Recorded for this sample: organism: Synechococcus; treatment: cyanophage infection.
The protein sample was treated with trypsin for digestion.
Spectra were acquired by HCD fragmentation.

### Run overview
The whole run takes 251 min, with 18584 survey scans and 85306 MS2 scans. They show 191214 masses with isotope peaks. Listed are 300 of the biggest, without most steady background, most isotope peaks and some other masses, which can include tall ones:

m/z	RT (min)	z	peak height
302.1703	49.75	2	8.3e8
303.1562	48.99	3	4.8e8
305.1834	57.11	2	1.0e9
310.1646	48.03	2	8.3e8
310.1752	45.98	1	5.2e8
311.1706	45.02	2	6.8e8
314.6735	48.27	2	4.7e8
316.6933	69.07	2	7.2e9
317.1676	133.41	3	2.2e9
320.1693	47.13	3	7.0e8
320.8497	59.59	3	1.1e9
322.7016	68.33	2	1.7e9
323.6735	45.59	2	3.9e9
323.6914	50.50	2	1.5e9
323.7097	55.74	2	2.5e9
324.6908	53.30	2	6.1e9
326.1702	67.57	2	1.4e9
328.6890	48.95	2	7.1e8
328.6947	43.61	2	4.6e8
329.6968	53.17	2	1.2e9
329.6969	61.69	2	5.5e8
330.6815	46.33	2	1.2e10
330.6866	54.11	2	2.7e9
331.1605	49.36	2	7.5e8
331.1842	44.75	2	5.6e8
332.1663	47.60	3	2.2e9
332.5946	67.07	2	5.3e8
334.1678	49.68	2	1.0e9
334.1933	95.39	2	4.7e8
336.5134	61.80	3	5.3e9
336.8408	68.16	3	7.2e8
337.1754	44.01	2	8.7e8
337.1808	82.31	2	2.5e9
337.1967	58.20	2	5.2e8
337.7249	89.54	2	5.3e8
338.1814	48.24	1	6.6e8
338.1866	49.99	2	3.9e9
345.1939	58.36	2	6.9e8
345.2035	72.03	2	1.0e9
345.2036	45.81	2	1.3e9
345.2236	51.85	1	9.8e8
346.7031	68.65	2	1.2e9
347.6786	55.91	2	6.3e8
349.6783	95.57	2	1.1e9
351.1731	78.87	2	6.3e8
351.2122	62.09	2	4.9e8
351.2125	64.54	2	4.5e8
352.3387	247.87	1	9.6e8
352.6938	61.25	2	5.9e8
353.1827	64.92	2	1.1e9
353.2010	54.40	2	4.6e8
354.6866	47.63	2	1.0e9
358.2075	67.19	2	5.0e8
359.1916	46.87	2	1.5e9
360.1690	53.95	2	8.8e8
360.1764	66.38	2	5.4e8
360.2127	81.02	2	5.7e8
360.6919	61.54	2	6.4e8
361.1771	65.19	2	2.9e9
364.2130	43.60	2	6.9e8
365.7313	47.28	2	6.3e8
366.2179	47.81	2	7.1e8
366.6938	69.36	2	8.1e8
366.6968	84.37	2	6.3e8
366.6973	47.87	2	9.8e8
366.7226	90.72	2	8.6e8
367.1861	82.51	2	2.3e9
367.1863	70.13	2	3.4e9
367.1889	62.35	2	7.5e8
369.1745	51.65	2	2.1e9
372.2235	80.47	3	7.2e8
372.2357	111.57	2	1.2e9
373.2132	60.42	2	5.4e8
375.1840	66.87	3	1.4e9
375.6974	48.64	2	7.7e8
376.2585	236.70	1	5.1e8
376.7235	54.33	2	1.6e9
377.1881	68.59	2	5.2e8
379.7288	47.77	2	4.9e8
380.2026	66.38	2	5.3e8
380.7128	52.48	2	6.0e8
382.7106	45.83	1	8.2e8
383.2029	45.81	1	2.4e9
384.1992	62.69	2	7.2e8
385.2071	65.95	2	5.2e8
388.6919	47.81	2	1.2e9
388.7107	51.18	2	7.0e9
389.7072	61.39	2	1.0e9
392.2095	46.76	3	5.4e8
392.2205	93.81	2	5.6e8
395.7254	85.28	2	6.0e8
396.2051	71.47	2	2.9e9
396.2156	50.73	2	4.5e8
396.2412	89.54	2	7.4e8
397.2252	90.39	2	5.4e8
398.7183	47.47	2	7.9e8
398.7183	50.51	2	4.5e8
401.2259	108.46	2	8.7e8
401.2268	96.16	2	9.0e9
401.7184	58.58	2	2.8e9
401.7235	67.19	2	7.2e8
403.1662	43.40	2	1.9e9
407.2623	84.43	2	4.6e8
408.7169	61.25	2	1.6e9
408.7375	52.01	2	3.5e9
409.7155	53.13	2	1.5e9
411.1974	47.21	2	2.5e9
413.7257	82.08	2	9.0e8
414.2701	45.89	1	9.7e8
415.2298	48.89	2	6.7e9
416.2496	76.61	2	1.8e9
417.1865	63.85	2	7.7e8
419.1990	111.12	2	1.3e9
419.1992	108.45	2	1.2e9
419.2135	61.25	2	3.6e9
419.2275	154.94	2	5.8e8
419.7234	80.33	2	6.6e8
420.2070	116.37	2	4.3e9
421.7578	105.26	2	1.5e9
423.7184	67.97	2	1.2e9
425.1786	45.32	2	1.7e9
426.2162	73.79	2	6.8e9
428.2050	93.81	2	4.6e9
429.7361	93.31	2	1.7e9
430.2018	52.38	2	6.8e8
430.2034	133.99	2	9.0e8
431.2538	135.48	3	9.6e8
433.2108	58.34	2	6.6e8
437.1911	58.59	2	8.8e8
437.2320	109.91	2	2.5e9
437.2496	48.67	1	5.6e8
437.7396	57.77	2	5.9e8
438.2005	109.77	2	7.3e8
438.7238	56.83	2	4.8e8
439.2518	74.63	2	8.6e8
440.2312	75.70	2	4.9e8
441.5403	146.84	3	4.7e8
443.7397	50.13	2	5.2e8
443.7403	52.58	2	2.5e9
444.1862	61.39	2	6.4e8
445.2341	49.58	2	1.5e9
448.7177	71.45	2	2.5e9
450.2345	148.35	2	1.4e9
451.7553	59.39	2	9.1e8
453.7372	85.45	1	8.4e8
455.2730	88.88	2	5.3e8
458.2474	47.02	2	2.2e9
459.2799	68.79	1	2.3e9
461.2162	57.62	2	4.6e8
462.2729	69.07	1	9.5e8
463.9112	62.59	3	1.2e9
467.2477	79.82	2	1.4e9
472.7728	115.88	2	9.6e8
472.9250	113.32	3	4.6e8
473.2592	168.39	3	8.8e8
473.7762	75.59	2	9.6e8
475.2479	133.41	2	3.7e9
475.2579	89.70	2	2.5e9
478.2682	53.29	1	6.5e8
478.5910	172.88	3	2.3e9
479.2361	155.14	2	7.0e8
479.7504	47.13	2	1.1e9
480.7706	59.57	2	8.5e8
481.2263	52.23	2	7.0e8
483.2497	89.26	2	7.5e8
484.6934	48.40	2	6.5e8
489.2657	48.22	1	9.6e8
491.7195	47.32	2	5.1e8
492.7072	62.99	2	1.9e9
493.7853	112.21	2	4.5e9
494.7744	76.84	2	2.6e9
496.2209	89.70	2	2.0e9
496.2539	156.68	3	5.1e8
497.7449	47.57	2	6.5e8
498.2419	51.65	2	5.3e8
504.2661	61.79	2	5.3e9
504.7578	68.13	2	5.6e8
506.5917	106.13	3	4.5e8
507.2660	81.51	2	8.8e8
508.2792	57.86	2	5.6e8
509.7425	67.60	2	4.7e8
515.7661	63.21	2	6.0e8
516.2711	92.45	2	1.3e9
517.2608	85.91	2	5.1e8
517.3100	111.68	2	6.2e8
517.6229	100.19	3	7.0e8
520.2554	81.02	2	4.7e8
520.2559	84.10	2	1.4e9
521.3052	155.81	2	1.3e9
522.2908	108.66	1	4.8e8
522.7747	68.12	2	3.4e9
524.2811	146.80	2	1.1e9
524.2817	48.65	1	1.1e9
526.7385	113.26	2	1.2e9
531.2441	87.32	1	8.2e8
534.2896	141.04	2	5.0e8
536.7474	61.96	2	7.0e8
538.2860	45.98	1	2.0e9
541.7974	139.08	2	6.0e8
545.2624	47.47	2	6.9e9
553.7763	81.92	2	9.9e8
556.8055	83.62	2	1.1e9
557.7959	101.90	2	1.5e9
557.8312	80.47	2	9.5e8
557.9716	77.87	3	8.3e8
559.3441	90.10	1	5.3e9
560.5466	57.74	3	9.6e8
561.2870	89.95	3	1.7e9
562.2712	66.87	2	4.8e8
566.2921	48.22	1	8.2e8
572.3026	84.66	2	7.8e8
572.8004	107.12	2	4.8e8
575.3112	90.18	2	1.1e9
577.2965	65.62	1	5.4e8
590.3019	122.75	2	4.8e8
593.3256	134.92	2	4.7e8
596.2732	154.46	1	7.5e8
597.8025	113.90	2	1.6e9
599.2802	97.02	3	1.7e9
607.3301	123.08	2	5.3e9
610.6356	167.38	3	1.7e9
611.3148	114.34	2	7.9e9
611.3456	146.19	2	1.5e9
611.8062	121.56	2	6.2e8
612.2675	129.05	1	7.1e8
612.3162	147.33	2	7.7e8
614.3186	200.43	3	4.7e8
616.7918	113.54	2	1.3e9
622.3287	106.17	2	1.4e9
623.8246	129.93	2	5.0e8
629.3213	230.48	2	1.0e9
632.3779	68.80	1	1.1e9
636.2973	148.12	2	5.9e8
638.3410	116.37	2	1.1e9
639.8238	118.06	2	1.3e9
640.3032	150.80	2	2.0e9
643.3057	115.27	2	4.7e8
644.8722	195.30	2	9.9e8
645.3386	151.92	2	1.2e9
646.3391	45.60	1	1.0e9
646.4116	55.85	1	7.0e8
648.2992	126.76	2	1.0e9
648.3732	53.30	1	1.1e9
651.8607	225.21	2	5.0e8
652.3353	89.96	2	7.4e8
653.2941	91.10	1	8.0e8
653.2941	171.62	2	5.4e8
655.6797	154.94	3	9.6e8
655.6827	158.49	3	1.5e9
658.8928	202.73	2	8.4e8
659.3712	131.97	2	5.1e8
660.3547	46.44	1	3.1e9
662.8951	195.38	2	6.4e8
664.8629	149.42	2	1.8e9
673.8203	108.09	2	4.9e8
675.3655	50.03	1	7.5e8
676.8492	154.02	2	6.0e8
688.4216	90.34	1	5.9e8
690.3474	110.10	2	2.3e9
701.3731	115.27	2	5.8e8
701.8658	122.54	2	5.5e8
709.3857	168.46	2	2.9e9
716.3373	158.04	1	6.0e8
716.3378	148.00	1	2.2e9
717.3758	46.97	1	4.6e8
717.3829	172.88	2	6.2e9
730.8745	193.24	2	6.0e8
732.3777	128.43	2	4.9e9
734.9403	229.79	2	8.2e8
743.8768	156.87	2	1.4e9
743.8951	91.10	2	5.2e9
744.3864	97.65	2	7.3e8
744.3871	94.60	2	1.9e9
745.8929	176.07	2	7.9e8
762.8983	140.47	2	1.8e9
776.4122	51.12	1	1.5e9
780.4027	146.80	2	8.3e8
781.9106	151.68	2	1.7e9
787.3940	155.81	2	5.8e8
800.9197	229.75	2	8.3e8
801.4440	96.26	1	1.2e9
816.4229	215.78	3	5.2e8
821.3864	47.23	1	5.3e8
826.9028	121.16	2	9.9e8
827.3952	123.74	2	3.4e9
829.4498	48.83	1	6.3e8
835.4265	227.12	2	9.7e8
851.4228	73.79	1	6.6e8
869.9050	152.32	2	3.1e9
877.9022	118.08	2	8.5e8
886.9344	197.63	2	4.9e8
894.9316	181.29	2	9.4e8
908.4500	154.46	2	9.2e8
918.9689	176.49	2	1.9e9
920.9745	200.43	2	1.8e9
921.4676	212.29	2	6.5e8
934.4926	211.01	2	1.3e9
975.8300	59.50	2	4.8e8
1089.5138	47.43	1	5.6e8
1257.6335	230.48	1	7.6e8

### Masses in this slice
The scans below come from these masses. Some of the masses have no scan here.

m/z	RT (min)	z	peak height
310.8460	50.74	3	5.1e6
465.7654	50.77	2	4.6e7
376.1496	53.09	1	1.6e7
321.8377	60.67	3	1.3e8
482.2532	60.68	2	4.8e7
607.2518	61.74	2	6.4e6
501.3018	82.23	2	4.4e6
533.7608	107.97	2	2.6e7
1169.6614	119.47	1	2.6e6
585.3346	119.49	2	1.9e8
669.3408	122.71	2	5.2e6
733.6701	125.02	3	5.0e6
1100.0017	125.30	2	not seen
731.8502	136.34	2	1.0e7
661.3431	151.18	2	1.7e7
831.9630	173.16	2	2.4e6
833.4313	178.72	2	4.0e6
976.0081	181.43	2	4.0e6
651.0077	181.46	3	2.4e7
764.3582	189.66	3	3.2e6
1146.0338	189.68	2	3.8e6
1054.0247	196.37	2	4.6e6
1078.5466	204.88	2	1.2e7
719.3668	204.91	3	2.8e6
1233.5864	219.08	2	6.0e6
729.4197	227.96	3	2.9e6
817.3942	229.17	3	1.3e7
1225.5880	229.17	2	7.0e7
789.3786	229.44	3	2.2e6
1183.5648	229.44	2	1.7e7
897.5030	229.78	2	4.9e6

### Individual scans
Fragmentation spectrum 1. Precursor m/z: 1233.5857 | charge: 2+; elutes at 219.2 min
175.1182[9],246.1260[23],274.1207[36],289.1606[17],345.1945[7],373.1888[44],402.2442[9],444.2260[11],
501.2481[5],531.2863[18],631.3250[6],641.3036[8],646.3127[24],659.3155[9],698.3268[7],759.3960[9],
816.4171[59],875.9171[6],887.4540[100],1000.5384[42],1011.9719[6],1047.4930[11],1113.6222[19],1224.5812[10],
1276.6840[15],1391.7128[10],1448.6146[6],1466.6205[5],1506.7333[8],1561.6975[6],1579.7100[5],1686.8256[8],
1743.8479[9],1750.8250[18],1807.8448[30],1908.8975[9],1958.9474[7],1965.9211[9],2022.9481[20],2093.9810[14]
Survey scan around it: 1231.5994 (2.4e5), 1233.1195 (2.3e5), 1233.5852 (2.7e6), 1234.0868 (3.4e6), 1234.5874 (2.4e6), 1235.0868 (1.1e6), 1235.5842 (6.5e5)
Ion assignments:
  175.12 y1
  289.16 y2
  402.24 y3
  531.29 y4
  646.31 y5
  759.40 y6
  816.42 y7
  887.45 y8
  1000.54 y9
  1113.62 y10
  1276.68 y11
  1391.71 y12
  1506.73 y13
  1750.83 y15
  875.92 y15^2
  1807.84 y16
  1908.90 y17
  1965.92 y18
  2022.95 y19
  1011.97 y19^2
  2093.98 y20
  1047.49 y20^2
  274.12 b2
  373.19 b3
  444.23 b4
  501.25 b5
  659.32 b7
  1466.62 b14
  1579.71 b15
  1686.83 y15-64
  1743.85 y16-64
  1958.95 y19-64
  641.30 b7-18
  698.33 b8-18
  1448.61 b14-18
  1561.70 b15-18
  246.13 a2
  345.19 a3
  631.33 a7
  1224.58 precursor-18^2
Shortlist:
* C(+57.02)LVAGGTGPM(+15.99)DDYLIAGLDEINR - 90%
* C(+57.02)LVAGGTGP(+15.99)MDDYLIAGLDEINR - 5%

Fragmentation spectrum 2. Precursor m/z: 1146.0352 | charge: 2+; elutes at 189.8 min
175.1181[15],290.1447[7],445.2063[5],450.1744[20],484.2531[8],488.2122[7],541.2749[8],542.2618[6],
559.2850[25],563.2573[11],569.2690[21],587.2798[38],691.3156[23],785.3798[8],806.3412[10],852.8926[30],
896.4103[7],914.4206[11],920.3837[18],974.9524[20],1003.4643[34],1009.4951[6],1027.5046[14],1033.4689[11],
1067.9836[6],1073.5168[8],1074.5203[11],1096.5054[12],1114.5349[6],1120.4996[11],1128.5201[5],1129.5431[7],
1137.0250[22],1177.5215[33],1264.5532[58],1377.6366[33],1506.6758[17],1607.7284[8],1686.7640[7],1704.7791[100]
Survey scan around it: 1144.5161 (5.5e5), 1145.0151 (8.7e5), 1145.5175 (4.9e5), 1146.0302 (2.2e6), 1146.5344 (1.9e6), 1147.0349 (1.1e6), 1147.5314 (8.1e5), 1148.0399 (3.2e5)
Ion assignments:
  175.12 y1
  290.14 y2
  450.17 y3
  563.26 y4
  691.32 y5
  806.34 y6
  920.38 y7
  1033.47 y8
  1120.50 y9
  1177.52 y10
  1264.55 y11
  1377.64 y12
  1506.68 y13
  1607.73 y14
  1704.78 y15
  852.89 y15^2
  974.95 y17^2
  1003.46 y18^2
  1067.98 y19^2
  587.28 b6
  785.38 b8
  914.42 b9
  1027.50 b10
  1114.53 b11
  1686.76 y15-18
  569.27 b6-18
  896.41 b9-18
  1009.50 b10-18
  559.29 a6
  1137.03 precursor-18^2
Shortlist:
* VGEGPFPTELSGSLNDQLC(+57.02)DR - 99%

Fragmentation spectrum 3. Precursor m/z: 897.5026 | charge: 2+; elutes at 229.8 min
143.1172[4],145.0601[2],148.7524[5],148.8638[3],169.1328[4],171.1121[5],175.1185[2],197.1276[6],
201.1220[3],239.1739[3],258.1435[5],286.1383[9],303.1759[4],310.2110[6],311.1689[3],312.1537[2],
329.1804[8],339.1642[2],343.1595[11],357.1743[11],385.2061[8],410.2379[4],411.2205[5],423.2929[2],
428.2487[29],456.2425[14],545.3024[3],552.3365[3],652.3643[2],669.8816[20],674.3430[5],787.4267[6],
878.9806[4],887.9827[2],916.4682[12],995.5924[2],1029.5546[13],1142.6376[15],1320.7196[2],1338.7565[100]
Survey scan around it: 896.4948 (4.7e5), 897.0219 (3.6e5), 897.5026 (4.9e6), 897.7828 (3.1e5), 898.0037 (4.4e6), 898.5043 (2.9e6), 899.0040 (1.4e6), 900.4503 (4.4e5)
Ion assignments:
  175.12 y1
  303.18 y3
  545.30 y5
  674.34 y6
  787.43 y7
  916.47 y8
  1029.55 y9
  1142.64 y10
  1338.76 y12
  669.88 y12^2
  171.11 b2
  286.14 b3
  343.16 b4
  456.24 b5
  652.36 b7
  143.12 a2
  258.14 a3
  428.25 a5
  169.13 int. PV-28
  197.13 int. PV
  310.21 int. IPV
  357.17 int. AN(+0.98)GI
  423.29 int. IPVL
  552.34 int. PVLLE
Shortlist:
* VAN(+0.98)GIPVLLEIELEGAR - 99%

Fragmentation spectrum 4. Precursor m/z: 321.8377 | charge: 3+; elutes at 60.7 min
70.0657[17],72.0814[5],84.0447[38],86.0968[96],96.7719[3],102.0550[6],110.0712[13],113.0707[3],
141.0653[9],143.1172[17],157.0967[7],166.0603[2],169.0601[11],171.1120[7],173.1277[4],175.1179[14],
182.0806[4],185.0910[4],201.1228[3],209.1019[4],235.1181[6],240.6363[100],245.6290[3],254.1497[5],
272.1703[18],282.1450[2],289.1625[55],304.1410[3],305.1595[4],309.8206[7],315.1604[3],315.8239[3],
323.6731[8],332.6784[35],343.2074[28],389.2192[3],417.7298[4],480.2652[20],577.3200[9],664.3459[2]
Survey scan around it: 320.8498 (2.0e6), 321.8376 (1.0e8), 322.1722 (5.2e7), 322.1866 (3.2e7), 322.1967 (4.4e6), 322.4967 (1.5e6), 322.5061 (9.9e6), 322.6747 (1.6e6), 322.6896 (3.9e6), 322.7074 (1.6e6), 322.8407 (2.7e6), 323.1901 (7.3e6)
Ion assignments:
  175.12 y1
  272.17 y2
  343.21 y3
  480.27 y4
  240.64 y4^2
  577.32 y5
  289.16 y5^2
  664.35 y6
  332.68 y6^2
  389.22 y7^2
  417.73 y8^2
  323.67 y6-18^2
  169.06 b2-18
  282.15 b3-18
  102.06 a1
  143.12 int. GL-28
  157.10 int. SP-28
  171.11 int. GL
  173.13 int. LS-28
  185.09 int. SP
  201.12 int. LS
  209.10 int. HA
  235.12 int. PH
  70.07 immonium P
  84.04 immonium E-18
  86.10 immonium L/I
  110.07 immonium H
Shortlist:
* EGLSPHAPR - 99%

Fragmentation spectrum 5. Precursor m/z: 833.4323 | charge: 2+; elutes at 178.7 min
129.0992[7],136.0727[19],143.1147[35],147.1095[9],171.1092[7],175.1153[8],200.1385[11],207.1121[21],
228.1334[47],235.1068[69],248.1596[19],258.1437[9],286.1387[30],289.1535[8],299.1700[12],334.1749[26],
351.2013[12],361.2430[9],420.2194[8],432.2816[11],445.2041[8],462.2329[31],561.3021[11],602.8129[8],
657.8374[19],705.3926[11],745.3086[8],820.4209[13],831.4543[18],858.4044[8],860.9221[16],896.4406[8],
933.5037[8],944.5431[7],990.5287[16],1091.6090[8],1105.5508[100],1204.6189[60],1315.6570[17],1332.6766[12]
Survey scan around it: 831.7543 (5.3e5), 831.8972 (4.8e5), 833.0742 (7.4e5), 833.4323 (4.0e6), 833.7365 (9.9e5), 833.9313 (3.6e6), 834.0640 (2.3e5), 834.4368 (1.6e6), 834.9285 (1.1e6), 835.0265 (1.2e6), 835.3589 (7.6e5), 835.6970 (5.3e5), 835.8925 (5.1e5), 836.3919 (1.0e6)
Ion assignments:
  248.16 y2
  361.24 y3
  432.28 y4
  705.39 y6
  820.42 y7
  933.50 y8
  990.53 y9
  1105.55 y10
  1204.62 y11
  602.81 y11^2
  1332.68 y12
  235.11 b2
  334.17 b3
  462.23 b4
  561.30 b5
  1315.66 y12-17
  657.84 y12-18^2
  445.20 b4-17
  207.11 a2
  200.14 int. VQ-28
  228.13 int. VQ
  286.14 int. N(+0.98)GL
  299.17 int. AVQ
Shortlist:
* YAVQVN(+0.98)GLDC(+57.02)LAITK - 99%

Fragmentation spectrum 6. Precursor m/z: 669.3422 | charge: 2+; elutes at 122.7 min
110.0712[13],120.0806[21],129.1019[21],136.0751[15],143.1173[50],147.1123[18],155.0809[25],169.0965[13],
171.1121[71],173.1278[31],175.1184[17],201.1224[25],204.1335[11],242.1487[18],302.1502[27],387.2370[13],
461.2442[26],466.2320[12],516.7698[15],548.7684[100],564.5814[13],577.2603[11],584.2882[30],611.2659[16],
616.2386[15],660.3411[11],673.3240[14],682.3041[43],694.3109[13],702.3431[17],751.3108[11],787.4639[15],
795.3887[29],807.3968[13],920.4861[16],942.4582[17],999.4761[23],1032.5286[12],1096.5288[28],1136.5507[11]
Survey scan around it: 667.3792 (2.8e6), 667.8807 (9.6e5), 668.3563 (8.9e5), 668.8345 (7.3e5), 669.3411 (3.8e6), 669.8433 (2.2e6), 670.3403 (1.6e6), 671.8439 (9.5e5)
Ion assignments:
  147.11 y1
  611.27 y5
  682.30 y6
  795.39 y7
  942.46 y8
  999.48 y9
  1096.53 y10
  548.77 y10^2
  584.29 y11^2
  171.11 b2
  242.15 b3
  129.10 y1-18
  1032.53 y10-64
  516.77 y10-64^2
  143.12 a2
  155.08 int. PG
  169.10 int. AP
  302.15 int. PGF
  120.08 immonium F
Shortlist:
* AVAPGFIATDM(+15.99)TK - 99%

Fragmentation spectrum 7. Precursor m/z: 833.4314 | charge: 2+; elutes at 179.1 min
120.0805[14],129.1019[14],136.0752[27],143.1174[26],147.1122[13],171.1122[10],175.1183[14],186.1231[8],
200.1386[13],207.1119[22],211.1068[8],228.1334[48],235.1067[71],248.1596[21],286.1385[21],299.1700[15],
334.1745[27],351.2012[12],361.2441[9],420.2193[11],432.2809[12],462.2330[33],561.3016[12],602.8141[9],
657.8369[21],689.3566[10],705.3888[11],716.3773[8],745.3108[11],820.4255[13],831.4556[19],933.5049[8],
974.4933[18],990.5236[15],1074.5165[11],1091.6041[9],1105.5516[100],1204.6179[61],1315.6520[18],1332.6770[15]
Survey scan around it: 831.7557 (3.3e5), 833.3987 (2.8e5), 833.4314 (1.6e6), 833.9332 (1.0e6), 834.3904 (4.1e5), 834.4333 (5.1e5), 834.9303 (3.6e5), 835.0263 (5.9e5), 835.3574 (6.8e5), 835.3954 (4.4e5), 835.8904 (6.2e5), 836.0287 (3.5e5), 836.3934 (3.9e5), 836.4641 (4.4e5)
Same precursor as scan 5 and at about the same time. Recurring here: scan 5's y6, y7, y8, y9, y10, y11, y11^2 and y12.
Ion assignments:
  147.11 y1
  248.16 y2
  361.24 y3
  432.28 y4
  705.39 y6
  820.43 y7
  933.50 y8
  990.52 y9
  1105.55 y10
  1204.62 y11
  602.81 y11^2
  1332.68 y12
  716.38 y13^2
  235.11 b2
  334.17 b3
  462.23 b4
  561.30 b5
  129.10 y1-18
  1315.65 y12-17
  657.84 y12-18^2
  207.11 a2
  143.12 int. AV-28
  171.11 int. AV
  200.14 int. VQ-28
  228.13 int. VQ
  286.14 int. N(+0.98)GL
  299.17 int. AVQ
  136.08 immonium Y
Shortlist:
* YAVQVN(+0.98)GLDC(+57.02)LAITK - 99%

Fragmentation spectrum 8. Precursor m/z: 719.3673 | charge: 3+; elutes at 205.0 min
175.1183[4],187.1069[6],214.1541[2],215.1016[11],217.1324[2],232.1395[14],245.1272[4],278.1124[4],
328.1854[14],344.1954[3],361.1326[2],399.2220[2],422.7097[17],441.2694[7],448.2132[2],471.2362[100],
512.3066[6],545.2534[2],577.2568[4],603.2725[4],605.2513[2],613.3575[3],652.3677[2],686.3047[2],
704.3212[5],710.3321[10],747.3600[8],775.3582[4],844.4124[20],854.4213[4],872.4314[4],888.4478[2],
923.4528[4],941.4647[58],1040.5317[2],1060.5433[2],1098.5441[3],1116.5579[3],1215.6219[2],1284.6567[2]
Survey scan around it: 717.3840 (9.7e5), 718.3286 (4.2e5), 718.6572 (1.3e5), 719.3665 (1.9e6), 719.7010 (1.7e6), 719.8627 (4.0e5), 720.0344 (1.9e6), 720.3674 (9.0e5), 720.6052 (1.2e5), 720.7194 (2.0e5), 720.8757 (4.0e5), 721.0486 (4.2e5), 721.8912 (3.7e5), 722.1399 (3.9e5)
Ion assignments: no ion series assigned
Shortlist: unidentified

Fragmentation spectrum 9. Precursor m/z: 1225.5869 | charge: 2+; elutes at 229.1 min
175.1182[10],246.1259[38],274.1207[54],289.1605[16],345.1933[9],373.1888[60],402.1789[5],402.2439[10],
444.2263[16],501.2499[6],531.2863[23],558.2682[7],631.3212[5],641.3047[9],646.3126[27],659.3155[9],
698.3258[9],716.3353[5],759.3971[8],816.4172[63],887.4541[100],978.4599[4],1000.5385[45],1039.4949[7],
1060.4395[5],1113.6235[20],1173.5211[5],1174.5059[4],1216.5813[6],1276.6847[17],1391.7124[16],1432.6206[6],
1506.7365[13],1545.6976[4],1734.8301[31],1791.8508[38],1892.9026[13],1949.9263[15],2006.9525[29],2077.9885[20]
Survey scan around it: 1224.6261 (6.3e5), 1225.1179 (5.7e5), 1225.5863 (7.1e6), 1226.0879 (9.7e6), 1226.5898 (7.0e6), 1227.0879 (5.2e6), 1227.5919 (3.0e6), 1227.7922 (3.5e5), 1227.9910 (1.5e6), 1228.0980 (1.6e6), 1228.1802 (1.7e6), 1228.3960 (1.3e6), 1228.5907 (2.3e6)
Compared with scan 1, this peptide measures about 16.00 Da lighter. Shared peaks include scan 1's y6, y7, y8, y9, y10, y11, y12 and y13. Moved by the same mass: that scan's y15 to 1734.83, y16 to 1791.85, y17 to 1892.90, y18 to 1949.93, y19 to 2006.95.
Ion assignments:
  175.12 y1
  289.16 y2
  402.24 y3
  531.29 y4
  646.31 y5
  759.40 y6
  816.42 y7
  887.45 y8
  1000.54 y9
  1113.62 y10
  1276.68 y11
  1391.71 y12
  1506.74 y13
  1734.83 y15
  1791.85 y16
  1892.90 y17
  1949.93 y18
  2006.95 y19
  2077.99 y20
  1039.49 y20^2
  274.12 b2
  373.19 b3
  444.23 b4
  501.25 b5
  558.27 b6
  659.32 b7
  716.34 b8
  641.30 b7-18
  698.33 b8-18
  1432.62 b14-18
  1545.70 b15-18
  246.13 a2
  345.19 a3
  631.32 a7
  1216.58 precursor-18^2
Shortlist:
* C(+57.02)LVAGGTGPMDDYLIAGLDEINR - 99%

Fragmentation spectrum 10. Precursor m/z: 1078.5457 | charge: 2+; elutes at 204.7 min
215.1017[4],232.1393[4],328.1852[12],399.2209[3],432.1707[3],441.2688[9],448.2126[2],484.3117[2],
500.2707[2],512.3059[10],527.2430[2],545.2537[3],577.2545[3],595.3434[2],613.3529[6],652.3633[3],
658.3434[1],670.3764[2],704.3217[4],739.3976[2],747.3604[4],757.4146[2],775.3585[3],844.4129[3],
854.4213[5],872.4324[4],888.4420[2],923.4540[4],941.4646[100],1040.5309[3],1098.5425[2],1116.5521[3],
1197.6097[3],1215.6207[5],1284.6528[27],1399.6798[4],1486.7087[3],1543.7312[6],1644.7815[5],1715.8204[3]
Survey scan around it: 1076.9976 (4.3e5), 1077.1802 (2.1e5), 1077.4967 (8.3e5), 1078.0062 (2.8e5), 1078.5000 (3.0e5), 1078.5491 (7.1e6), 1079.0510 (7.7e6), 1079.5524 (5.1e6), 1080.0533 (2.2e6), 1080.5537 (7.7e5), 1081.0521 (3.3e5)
Ion assignments: no ion series assigned
Shortlist: unknown

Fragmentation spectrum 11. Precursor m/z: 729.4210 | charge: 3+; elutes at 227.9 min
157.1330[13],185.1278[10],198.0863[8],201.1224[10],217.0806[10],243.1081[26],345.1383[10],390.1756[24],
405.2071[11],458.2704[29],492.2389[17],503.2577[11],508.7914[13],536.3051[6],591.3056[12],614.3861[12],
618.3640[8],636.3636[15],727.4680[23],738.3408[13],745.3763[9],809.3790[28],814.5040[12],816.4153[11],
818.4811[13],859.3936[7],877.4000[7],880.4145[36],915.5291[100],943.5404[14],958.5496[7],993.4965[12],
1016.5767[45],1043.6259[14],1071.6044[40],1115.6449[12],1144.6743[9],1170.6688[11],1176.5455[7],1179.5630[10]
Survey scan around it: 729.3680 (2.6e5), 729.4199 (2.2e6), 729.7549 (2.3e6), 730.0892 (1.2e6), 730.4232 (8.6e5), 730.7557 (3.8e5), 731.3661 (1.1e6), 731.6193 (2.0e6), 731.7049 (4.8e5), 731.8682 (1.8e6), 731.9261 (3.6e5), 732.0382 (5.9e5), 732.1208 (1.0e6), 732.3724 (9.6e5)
Ion assignments:
  618.36 y5
  818.48 y7
  915.53 y8
  458.27 y8^2
  1016.58 y9
  508.79 y9^2
  1115.64 y10
  614.39 b6
  727.47 b7
  814.50 b8
  943.54 b9
  1071.60 b10
  536.31 b10^2
  1170.67 b11
  636.36 b12^2
  157.13 int. AL-28
  185.13 int. AL
  201.12 int. SL
  217.08 int. SE
  345.14 int. SEQ
Shortlist:
* KALTSLLSEQVTPSLMNLLK - 90%

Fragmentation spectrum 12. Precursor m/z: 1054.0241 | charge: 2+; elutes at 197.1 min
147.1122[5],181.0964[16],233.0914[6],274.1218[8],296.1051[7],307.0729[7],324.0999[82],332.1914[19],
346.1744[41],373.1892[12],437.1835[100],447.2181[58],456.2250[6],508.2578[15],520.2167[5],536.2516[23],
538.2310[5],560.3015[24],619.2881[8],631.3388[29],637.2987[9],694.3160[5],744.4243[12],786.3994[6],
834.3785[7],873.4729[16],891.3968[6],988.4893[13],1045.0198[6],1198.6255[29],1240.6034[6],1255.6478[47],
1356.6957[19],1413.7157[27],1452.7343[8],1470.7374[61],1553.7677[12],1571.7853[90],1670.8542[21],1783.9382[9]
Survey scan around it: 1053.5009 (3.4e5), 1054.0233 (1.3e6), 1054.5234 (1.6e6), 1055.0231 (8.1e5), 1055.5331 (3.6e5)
Ion assignments: no ion series assigned
Shortlist: no confident match

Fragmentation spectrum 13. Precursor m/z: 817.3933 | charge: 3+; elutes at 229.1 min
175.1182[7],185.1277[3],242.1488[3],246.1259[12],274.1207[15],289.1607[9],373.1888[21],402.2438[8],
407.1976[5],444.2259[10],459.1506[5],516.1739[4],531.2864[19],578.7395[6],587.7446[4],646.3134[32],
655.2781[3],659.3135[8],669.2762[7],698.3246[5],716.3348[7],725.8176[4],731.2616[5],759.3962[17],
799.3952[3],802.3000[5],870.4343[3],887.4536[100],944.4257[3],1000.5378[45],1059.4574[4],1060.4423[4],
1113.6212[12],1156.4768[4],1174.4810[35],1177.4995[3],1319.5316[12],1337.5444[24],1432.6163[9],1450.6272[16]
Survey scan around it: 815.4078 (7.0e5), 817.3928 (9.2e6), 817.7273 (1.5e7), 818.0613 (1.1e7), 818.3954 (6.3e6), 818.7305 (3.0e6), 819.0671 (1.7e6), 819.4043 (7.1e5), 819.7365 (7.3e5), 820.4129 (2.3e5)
Same neutral mass as scan 9, at another charge and at about the same time. Shared peaks include that scan's y2, y3, y4, y5, y6, y8, y9 and y10.
Ion assignments:
  175.12 y1
  289.16 y2
  402.24 y3
  531.29 y4
  646.31 y5
  759.40 y6
  887.45 y8
  1000.54 y9
  1113.62 y10
  274.12 b2
  373.19 b3
  444.23 b4
  659.31 b7
  716.33 b8
  944.43 b10
  1059.46 b11
  1174.48 b12
  1337.54 b13
  1450.63 b14
  799.40 y7-17
  870.43 y8-17
  698.32 b8-18
  1156.48 b12-18
  1319.53 b13-18
  1432.62 b14-18
  246.13 a2
  185.13 int. IA
  242.15 int. IAG
  459.15 int. PMDD
Shortlist:
* C(+57.02)LVAGGTGPMDDYLIAGLDEINR - 99%

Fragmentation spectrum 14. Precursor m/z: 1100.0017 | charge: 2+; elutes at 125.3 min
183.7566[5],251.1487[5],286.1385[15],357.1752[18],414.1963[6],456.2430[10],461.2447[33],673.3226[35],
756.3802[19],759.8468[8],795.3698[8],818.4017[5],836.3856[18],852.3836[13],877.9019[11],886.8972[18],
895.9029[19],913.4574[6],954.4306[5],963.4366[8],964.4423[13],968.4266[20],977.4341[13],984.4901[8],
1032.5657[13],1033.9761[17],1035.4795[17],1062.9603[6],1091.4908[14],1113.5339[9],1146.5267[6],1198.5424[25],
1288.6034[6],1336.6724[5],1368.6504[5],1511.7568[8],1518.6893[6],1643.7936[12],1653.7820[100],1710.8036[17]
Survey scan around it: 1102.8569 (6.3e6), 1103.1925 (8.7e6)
Ion assignments:
  251.15 b2
  1146.53 b11
  1288.60 b13
  1518.69 b15
  759.85 b15^2
  795.37 b16^2
  852.38 b17^2
  895.90 b18^2
  977.43 b19^2
  1033.98 b20^2
  964.44 y9-18
  1035.48 y10-18
  886.90 b18-18^2
  968.43 b19-18^2
  1091.49 precursor-17^2
Shortlist:
* HIQSNHGLSGDAATEANSYIN - 90%

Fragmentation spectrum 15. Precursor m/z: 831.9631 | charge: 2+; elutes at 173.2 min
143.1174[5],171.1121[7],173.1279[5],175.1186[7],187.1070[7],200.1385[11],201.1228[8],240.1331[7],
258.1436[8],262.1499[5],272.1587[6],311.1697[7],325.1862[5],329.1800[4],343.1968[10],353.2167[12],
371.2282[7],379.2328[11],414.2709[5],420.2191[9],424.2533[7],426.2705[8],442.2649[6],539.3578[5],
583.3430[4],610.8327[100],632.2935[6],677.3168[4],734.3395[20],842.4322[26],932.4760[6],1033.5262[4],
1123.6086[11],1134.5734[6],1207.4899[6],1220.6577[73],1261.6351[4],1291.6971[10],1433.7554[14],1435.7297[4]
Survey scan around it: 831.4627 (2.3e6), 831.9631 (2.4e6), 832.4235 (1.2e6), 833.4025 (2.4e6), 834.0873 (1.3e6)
Ion assignments:
  175.12 y1
  262.15 y2
  632.29 y6
  842.43 y8
  1123.61 y11
  1220.66 y12
  610.83 y12^2
  1291.70 y13
  171.11 b2
  258.14 b3
  371.23 b4
  442.26 b5
  240.13 b3-18
  353.22 b4-18
  424.25 b5-18
  143.12 a2
  414.27 a5
  173.13 int. SI-28
  187.11 int. VS
  201.12 int. SI
  272.16 int. SIA
  379.23 int. IAPP
Shortlist:
* AVSIAPPALPLPSGESR selected as M+1 - 99%

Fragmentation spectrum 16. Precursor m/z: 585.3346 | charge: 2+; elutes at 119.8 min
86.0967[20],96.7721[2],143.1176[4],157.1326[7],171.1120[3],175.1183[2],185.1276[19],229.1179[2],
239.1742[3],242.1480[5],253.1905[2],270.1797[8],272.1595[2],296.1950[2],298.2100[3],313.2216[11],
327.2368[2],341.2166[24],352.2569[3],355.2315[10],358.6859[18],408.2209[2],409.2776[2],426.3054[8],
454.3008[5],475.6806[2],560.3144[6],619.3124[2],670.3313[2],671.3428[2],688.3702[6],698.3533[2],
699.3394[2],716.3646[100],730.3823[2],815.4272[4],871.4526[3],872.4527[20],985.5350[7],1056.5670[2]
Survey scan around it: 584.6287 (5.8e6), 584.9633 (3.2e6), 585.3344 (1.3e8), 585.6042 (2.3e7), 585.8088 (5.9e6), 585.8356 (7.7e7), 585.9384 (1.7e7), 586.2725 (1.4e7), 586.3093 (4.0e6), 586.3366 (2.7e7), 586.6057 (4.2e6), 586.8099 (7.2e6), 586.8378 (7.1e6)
Ion assignments:
  175.12 y1
  619.31 y6
  716.36 y7
  358.69 y7^2
  815.43 y8
  408.22 y8^2
  872.45 y9
  985.54 y10
  1056.57 y11
  185.13 b2
  298.21 b3
  355.23 b4
  454.30 b5
  698.35 y7-18
  699.34 y7-17
  157.13 a2
  327.24 a4
  426.31 a5
  143.12 int. LG-28
  171.11 int. LG
  242.15 int. ALG
  270.18 int. LGV
  341.22 int. ALGV
  86.10 immonium L/I
Shortlist:
* IALGVPTQSAGR - 99%

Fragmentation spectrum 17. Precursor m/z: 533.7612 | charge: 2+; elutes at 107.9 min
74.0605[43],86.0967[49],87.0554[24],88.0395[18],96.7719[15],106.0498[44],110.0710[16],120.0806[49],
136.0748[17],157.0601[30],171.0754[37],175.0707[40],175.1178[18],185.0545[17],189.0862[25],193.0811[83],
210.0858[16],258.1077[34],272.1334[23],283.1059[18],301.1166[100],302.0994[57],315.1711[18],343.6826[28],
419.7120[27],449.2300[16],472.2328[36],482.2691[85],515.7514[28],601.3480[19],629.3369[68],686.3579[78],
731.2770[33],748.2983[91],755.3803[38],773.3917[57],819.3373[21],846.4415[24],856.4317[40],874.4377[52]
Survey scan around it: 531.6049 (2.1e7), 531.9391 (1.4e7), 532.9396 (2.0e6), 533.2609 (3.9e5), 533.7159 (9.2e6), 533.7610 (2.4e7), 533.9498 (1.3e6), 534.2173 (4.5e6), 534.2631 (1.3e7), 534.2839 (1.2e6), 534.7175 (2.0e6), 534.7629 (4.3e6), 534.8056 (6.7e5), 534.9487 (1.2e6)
Ion assignments:
  106.05 y1
  193.08 y2
  272.13 b2
  482.27 b4
  629.34 b5
  315.17 b5^2
  686.36 b6
  343.68 b6^2
  773.39 b7
  874.44 b8
  88.04 y1-18
  175.07 y2-18
  755.38 b7-18
  856.43 b8-18
  472.23 b9-18^2
  846.44 a8
  171.08 int. ST-18
  189.09 int. ST
  74.06 immonium T
  86.10 immonium L/I
  120.08 immonium F
Shortlist:
* RDPLFGSTSS - 99%

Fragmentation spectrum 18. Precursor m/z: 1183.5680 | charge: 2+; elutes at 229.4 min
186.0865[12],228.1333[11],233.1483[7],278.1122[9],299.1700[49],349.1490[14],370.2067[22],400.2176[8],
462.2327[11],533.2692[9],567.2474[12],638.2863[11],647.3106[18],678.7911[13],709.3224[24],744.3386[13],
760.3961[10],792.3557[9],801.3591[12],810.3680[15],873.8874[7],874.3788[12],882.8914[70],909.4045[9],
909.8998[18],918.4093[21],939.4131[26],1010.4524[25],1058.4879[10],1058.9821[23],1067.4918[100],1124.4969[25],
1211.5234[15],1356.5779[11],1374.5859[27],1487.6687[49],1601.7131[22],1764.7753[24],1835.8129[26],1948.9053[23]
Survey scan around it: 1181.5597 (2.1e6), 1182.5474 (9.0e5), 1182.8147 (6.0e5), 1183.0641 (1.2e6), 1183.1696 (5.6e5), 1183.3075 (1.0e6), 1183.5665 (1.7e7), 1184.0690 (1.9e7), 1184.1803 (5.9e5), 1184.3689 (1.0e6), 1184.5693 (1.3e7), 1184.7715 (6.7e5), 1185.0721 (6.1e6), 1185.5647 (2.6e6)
Ion assignments:
  233.15 y2
  567.25 b6
  638.29 b7
  709.32 b8
  810.37 b9
  939.41 b10
  1010.45 b11
  1124.50 b12
  1211.52 b13
  1374.59 b14
  1487.67 b15
  744.34 b15^2
  1601.71 b16
  801.36 b16^2
  1764.78 b17
  882.89 b17^2
  1835.81 b18
  918.41 b18^2
  1948.91 b19
  1067.49 b21^2
  400.22 y4-18
  792.36 b9-18
  1356.58 b14-18
  678.79 b14-18^2
  873.89 b17-18^2
  874.38 b17-17^2
  909.40 b18-18^2
  909.90 b18-17^2
  1058.49 b21-18^2
  1058.98 b21-17^2
  186.09 int. AN
  228.13 int. IN
  278.11 int. NY
  299.17 int. AIN
  349.15 int. NYA
  370.21 int. AINA
  462.23 int. INYA
Shortlist:
* HGLSGDAATEANSYINYAINALT - 99%

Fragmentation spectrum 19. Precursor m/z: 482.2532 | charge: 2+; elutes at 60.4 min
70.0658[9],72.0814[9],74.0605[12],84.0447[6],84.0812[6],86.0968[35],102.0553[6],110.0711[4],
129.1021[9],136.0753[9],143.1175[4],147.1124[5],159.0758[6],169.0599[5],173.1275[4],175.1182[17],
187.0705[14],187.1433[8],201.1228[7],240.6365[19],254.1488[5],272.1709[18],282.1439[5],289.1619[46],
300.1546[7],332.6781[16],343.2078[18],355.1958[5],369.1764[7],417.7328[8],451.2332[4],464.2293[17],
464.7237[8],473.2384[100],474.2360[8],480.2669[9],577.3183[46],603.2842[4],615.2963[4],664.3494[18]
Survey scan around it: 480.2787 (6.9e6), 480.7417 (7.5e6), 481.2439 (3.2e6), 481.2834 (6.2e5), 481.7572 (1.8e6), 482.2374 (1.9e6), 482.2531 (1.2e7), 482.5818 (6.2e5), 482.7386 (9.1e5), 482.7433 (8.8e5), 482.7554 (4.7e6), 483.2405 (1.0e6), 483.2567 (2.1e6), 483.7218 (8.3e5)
The same neutral mass as scan 4, at another charge and at about the same time. The peaks in common include scan 4's y3, y4, y4^2, y5, y5^2, y6, y6^2 and y8^2.
Ion assignments:
  175.12 y1
  272.17 y2
  343.21 y3
  480.27 y4
  240.64 y4^2
  577.32 y5
  289.16 y5^2
  664.35 y6
  332.68 y6^2
  417.73 y8^2
  187.07 b2
  300.15 b3
  169.06 b2-18
  282.14 b3-18
  369.18 b4-18
  603.28 b6-18
  102.06 a1
  159.08 a2
  173.13 int. LS-28
  201.12 int. LS
  355.20 int. GLSP
  70.07 immonium P
  84.04 immonium E-18
  86.10 immonium L/I
  110.07 immonium H
Shortlist:
* EGLSPHAPR - 99%

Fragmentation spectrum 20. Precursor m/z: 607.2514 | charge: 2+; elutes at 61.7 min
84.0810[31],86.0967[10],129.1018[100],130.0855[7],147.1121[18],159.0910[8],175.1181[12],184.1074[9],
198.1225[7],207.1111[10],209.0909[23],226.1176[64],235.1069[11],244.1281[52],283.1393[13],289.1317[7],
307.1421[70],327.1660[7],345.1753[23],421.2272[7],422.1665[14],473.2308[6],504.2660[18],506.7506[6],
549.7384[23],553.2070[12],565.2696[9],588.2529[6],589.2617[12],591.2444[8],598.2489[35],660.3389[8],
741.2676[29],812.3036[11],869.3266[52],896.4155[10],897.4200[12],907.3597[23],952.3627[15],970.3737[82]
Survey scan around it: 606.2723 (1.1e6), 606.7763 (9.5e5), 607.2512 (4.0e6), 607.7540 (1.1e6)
Ion assignments:
  147.11 y1
  307.14 y2
  422.17 y3
  553.21 y4
  741.27 y6
  812.30 y7
  869.33 y8
  970.37 y9
  549.74 y10^2
  244.13 b2
  345.18 b3
  473.23 b5
  907.36 b9
  129.10 y1-18
  130.09 y1-17
  289.13 y2-18
  952.36 y9-18
  226.12 b2-18
  327.17 b3-18
  598.25 precursor-18^2
  84.08 immonium K-17
Shortlist:
* DKTGAGMMDC(+57.02)K - 99%

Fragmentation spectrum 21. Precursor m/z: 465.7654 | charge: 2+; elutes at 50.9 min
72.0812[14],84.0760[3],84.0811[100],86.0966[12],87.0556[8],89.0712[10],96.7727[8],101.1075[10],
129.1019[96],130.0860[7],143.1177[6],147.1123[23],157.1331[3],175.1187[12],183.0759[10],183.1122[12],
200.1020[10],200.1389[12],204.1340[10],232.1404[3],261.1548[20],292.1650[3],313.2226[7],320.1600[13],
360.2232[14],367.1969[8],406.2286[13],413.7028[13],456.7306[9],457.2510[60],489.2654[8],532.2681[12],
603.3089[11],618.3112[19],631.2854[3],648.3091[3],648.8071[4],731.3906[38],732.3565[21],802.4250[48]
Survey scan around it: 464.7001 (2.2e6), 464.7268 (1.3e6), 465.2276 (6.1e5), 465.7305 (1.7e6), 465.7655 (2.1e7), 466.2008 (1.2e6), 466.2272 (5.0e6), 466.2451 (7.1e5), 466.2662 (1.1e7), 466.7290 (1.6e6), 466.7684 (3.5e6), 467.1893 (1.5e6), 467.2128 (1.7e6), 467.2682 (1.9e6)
Ion assignments:
  147.11 y1
  204.13 y2
  261.15 y3
  360.22 y4
  489.27 y5
  618.31 y6
  731.39 y7
  802.43 y8
  200.14 b2
  313.22 b3
  129.10 y1-18
  130.09 y1-17
  183.11 b2-17
  101.11 a1
  457.25 precursor-17^2
  72.08 immonium V
  84.08 immonium K-17
  86.10 immonium L/I
Shortlist:
* KAIEEVGGK - 99%

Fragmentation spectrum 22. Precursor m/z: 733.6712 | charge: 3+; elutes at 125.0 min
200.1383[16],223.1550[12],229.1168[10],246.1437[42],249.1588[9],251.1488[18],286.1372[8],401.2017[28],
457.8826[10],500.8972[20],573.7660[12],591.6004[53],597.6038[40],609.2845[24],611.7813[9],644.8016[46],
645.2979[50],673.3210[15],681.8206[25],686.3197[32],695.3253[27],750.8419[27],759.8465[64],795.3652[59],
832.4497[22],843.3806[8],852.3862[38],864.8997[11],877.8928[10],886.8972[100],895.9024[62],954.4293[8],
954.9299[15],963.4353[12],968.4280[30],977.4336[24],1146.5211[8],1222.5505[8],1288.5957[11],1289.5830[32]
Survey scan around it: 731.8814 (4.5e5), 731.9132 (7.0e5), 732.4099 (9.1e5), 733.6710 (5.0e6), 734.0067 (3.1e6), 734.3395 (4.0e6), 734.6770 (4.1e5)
The same neutral mass as scan 14, in a different charge state and at about the same time. Recurring here: that scan's b2, b11, b13, b15^2, b16^2, b17^2, b18^2 and b19^2.
Ion assignments:
  246.14 y2
  251.15 b2
  1146.52 b11
  573.77 b11^2
  609.28 b12^2
  1288.60 b13
  644.80 b13^2
  695.33 b14^2
  759.85 b15^2
  795.37 b16^2
  852.39 b17^2
  895.90 b18^2
  977.43 b19^2
  229.12 y2-17
  686.32 b14-18^2
  750.84 b15-18^2
  843.38 b17-18^2
  886.90 b18-18^2
  968.43 b19-18^2
  223.16 a2
  645.30 b13^2 iso1
Shortlist:
* HIQSNHGLSGDAATEANSYIN - 99%

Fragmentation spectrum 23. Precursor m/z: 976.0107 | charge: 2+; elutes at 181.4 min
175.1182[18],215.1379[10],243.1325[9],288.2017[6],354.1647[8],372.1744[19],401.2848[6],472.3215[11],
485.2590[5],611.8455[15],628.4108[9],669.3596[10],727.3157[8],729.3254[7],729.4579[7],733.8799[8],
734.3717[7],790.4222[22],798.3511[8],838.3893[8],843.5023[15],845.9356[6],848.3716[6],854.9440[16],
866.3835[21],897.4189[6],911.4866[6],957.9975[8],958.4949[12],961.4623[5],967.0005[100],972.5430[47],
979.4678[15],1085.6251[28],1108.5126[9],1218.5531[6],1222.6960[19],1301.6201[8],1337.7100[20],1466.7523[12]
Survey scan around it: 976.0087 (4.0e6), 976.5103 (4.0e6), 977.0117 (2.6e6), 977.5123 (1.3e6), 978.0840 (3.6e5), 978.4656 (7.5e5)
Ion assignments:
  175.12 y1
  288.20 y2
  401.28 y3
  472.32 y4
  628.41 y6
  729.46 y7
  843.50 y8
  972.54 y9
  1085.63 y10
  611.85 y11^2
  1337.71 y12
  669.36 y12^2
  1466.75 y13
  733.88 y13^2
  790.42 y14^2
  854.94 y15^2
  911.49 y16^2
  243.13 b2
  372.17 b3
  485.26 b4
  729.33 b6
  866.38 b7
  979.47 b8
  1108.51 b9
  845.94 y15-18^2
  354.16 b3-18
  848.37 b7-18
  961.46 b8-18
  215.14 a2
  838.39 a7
  967.00 precursor-18^2
Shortlist:
* EIELEDHIENTGVALIR - 99%

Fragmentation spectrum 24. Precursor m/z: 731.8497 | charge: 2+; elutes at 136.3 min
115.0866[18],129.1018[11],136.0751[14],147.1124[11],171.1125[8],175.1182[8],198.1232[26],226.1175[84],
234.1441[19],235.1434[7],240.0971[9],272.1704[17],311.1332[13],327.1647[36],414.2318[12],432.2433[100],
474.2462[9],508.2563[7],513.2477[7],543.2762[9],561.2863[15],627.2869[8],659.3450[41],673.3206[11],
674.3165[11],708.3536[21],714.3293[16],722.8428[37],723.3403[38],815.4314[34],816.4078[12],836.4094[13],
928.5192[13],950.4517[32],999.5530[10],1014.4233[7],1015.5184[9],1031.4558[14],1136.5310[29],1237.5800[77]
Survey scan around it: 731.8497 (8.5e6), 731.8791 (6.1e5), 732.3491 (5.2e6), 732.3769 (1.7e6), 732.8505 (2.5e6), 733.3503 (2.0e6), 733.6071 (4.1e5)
Ion assignments:
  147.11 y1
  234.14 y2
  432.24 y4
  561.29 y5
  708.35 y6
  836.41 y7
  950.45 y8
  1136.53 y9
  1237.58 y10
  226.12 b2
  327.16 b3
  513.25 b4
  627.29 b5
  1031.46 b8
  129.10 y1-18
  414.23 y4-18
  543.28 y5-18
  674.32 y11-18^2
  1014.42 b8-17
  198.12 a2
  722.84 precursor-18^2
  723.34 precursor-17^2
Shortlist:
* PQTWNQFEPTSK - 99%

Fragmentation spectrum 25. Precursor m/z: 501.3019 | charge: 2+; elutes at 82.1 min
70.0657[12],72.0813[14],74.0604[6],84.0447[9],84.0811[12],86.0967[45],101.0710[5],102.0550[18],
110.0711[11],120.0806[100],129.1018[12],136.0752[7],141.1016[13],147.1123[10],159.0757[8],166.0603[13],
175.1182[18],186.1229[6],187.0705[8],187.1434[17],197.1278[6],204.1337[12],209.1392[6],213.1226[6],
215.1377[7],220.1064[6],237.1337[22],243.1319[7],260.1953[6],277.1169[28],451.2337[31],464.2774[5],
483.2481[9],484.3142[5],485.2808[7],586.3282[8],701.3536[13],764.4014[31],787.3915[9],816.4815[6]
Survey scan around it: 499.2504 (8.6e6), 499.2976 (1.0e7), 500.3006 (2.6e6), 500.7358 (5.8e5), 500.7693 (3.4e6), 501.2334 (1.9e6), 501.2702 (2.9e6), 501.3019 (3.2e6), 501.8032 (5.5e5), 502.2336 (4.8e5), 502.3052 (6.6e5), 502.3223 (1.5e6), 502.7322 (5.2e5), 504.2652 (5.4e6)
Ion assignments:
  147.11 y1
  204.13 y2
  816.48 y8
  129.10 y1-18
  186.12 y2-18
  72.08 immonium V
  84.04 immonium E-18
  84.08 immonium K-17
  86.10 immonium L/I
  102.06 immonium E
Shortlist:
* K(+57.02)SLVALEGK - 25%

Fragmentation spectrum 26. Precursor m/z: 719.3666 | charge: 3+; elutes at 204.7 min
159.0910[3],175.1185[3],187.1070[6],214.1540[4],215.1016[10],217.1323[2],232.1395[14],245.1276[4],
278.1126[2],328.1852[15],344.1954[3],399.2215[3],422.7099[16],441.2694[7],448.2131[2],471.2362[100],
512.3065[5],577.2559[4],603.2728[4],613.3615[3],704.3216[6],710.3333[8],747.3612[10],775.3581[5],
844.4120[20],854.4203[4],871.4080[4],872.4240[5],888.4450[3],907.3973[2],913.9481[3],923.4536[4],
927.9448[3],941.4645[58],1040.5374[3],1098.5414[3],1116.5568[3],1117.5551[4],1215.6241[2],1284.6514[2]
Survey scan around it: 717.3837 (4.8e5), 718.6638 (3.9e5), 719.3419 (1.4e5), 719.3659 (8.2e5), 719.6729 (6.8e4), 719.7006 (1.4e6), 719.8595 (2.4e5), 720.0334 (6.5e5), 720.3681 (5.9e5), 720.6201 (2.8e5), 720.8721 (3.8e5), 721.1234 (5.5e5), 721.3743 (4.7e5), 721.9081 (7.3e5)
Ion assignments: no ion series assigned
Shortlist: none found

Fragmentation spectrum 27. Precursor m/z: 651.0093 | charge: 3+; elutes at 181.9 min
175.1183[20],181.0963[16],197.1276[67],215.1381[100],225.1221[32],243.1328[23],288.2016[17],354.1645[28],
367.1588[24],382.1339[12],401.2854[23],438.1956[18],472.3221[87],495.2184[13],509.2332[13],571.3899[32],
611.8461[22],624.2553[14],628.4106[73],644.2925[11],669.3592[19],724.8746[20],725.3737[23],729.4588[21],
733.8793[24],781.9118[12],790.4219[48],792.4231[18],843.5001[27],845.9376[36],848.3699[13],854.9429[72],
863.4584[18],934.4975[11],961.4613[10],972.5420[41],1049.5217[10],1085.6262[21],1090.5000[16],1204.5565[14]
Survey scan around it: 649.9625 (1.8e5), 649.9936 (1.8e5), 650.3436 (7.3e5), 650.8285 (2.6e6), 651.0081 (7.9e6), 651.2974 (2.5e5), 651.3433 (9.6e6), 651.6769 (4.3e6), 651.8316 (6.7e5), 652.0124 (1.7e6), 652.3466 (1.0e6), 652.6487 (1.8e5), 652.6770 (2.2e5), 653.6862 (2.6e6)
Same neutral mass as scan 23, in a different charge state and at about the same time. Recurring here: that scan's y8, y9, y10, y11^2, y12^2, y13^2, y14^2 and y15^2.
Ion assignments:
  175.12 y1
  288.20 y2
  401.29 y3
  472.32 y4
  571.39 y5
  628.41 y6
  729.46 y7
  843.50 y8
  972.54 y9
  1085.63 y10
  611.85 y11^2
  669.36 y12^2
  733.88 y13^2
  790.42 y14^2
  854.94 y15^2
  243.13 b2
  724.87 y13-18^2
  725.37 y13-17^2
  781.91 y14-17^2
  845.94 y15-18^2
  225.12 b2-18
  354.16 b3-18
  848.37 b7-18
  961.46 b8-18
  1090.50 b9-18
  215.14 a2
  382.13 int. EDH
  495.22 int. LEDH
Shortlist:
* EIELEDHIENTGVALIR - 99%

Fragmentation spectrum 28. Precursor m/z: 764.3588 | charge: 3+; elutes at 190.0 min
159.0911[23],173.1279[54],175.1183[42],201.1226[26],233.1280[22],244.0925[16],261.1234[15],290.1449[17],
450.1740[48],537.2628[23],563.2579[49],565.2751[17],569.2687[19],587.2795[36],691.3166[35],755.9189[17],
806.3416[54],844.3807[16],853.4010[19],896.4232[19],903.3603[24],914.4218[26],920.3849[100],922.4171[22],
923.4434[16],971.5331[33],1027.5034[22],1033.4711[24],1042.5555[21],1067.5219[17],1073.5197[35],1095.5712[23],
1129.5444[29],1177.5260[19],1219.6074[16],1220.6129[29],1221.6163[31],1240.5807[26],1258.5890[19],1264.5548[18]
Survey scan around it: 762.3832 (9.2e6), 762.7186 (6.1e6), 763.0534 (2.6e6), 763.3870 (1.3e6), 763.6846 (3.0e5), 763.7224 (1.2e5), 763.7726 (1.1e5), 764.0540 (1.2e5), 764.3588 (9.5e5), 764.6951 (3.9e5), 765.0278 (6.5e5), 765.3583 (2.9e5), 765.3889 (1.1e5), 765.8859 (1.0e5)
Same neutral mass as scan 2, in a different charge state and at about the same time. Shared peaks include scan 2's y3, y4, y5, y6, y7, y8, y10 and y11.
Ion assignments:
  175.12 y1
  290.14 y2
  450.17 y3
  563.26 y4
  691.32 y5
  806.34 y6
  920.38 y7
  1033.47 y8
  1177.53 y10
  1264.55 y11
  587.28 b6
  914.42 b9
  1027.50 b10
  1258.59 b13
  903.36 y7-17
  844.38 y15-17^2
  569.27 b6-18
  1240.58 b13-18
  173.13 int. LS-28
  201.12 int. LS
  244.09 int. DQ
Shortlist:
* VGEGPFPTELSGSLNDQLC(+57.02)DR - 99%

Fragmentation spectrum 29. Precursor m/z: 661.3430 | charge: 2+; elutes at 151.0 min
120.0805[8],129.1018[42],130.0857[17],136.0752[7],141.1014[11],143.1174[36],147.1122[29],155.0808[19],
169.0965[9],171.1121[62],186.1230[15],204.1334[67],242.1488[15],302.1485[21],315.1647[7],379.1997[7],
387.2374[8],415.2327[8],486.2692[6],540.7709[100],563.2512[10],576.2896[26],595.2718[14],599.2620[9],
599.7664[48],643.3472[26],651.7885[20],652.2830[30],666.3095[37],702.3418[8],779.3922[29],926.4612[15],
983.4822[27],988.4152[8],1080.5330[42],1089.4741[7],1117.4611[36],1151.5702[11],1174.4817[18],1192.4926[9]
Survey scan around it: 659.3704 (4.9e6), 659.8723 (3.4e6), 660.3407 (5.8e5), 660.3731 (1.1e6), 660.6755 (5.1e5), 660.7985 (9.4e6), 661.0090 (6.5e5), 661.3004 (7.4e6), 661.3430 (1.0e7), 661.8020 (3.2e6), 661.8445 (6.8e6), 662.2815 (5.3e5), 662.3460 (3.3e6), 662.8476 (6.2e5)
Relative to scan 6, this peptide measures about 16.00 Da lighter. Shared peaks include scan 6's b2, b3 and y1. Shifted by that mass: that scan's y5 to 595.27, y6 to 666.31, y7 to 779.39, y8 to 926.46, y9 to 983.48.
Ion assignments:
  147.11 y1
  379.20 y3
  595.27 y5
  666.31 y6
  779.39 y7
  926.46 y8
  983.48 y9
  1080.53 y10
  540.77 y10^2
  1151.57 y11
  576.29 y11^2
  171.11 b2
  242.15 b3
  129.10 y1-18
  130.09 y1-17
  143.12 a2
  141.10 int. AP-28
  155.08 int. PG
  169.10 int. AP
  302.15 int. PGF
  415.23 int. PGFI
  486.27 int. PGFIA
  120.08 immonium F
Shortlist:
* AVAPGFIATDMTK - 99%

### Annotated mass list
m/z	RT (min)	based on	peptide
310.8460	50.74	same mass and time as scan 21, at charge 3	KAIEEVGGK
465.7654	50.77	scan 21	KAIEEVGGK
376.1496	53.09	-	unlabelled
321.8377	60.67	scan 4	EGLSPHAPR
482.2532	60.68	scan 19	EGLSPHAPR
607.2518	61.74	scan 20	DKTGAGMMDC(+57.02)K
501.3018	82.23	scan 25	K(+57.02)SLVALEGK (only a guess)
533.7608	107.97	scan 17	RDPLFGSTSS
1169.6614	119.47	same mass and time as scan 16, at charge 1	IALGVPTQSAGR
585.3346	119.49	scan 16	IALGVPTQSAGR
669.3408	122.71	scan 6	AVAPGFIATDM(+15.99)TK
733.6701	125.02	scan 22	HIQSNHGLSGDAATEANSYIN
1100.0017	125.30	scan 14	HIQSNHGLSGDAATEANSYIN
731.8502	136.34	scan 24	PQTWNQFEPTSK
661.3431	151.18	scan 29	AVAPGFIATDMTK
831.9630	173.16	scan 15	AVSIAPPALPLPSGESR selected as M+1
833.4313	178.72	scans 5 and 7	YAVQVN(+0.98)GLDC(+57.02)LAITK
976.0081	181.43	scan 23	EIELEDHIENTGVALIR
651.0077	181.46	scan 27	EIELEDHIENTGVALIR
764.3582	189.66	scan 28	VGEGPFPTELSGSLNDQLC(+57.02)DR
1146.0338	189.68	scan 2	VGEGPFPTELSGSLNDQLC(+57.02)DR
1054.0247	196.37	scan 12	unlabelled
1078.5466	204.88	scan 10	unlabelled
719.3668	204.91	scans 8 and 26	unlabelled
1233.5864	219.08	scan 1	C(+57.02)LVAGGTGPM(+15.99)DDYLIAGLDEINR (site uncertain)
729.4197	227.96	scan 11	KALTSLLSEQVTPSLMNLLK
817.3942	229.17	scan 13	C(+57.02)LVAGGTGPMDDYLIAGLDEINR
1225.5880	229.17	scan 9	C(+57.02)LVAGGTGPMDDYLIAGLDEINR
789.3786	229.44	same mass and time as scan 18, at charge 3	HGLSGDAATEANSYINYAINALT
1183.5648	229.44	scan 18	HGLSGDAATEANSYINYAINALT
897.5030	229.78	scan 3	VAN(+0.98)GIPVLLEIELEGAR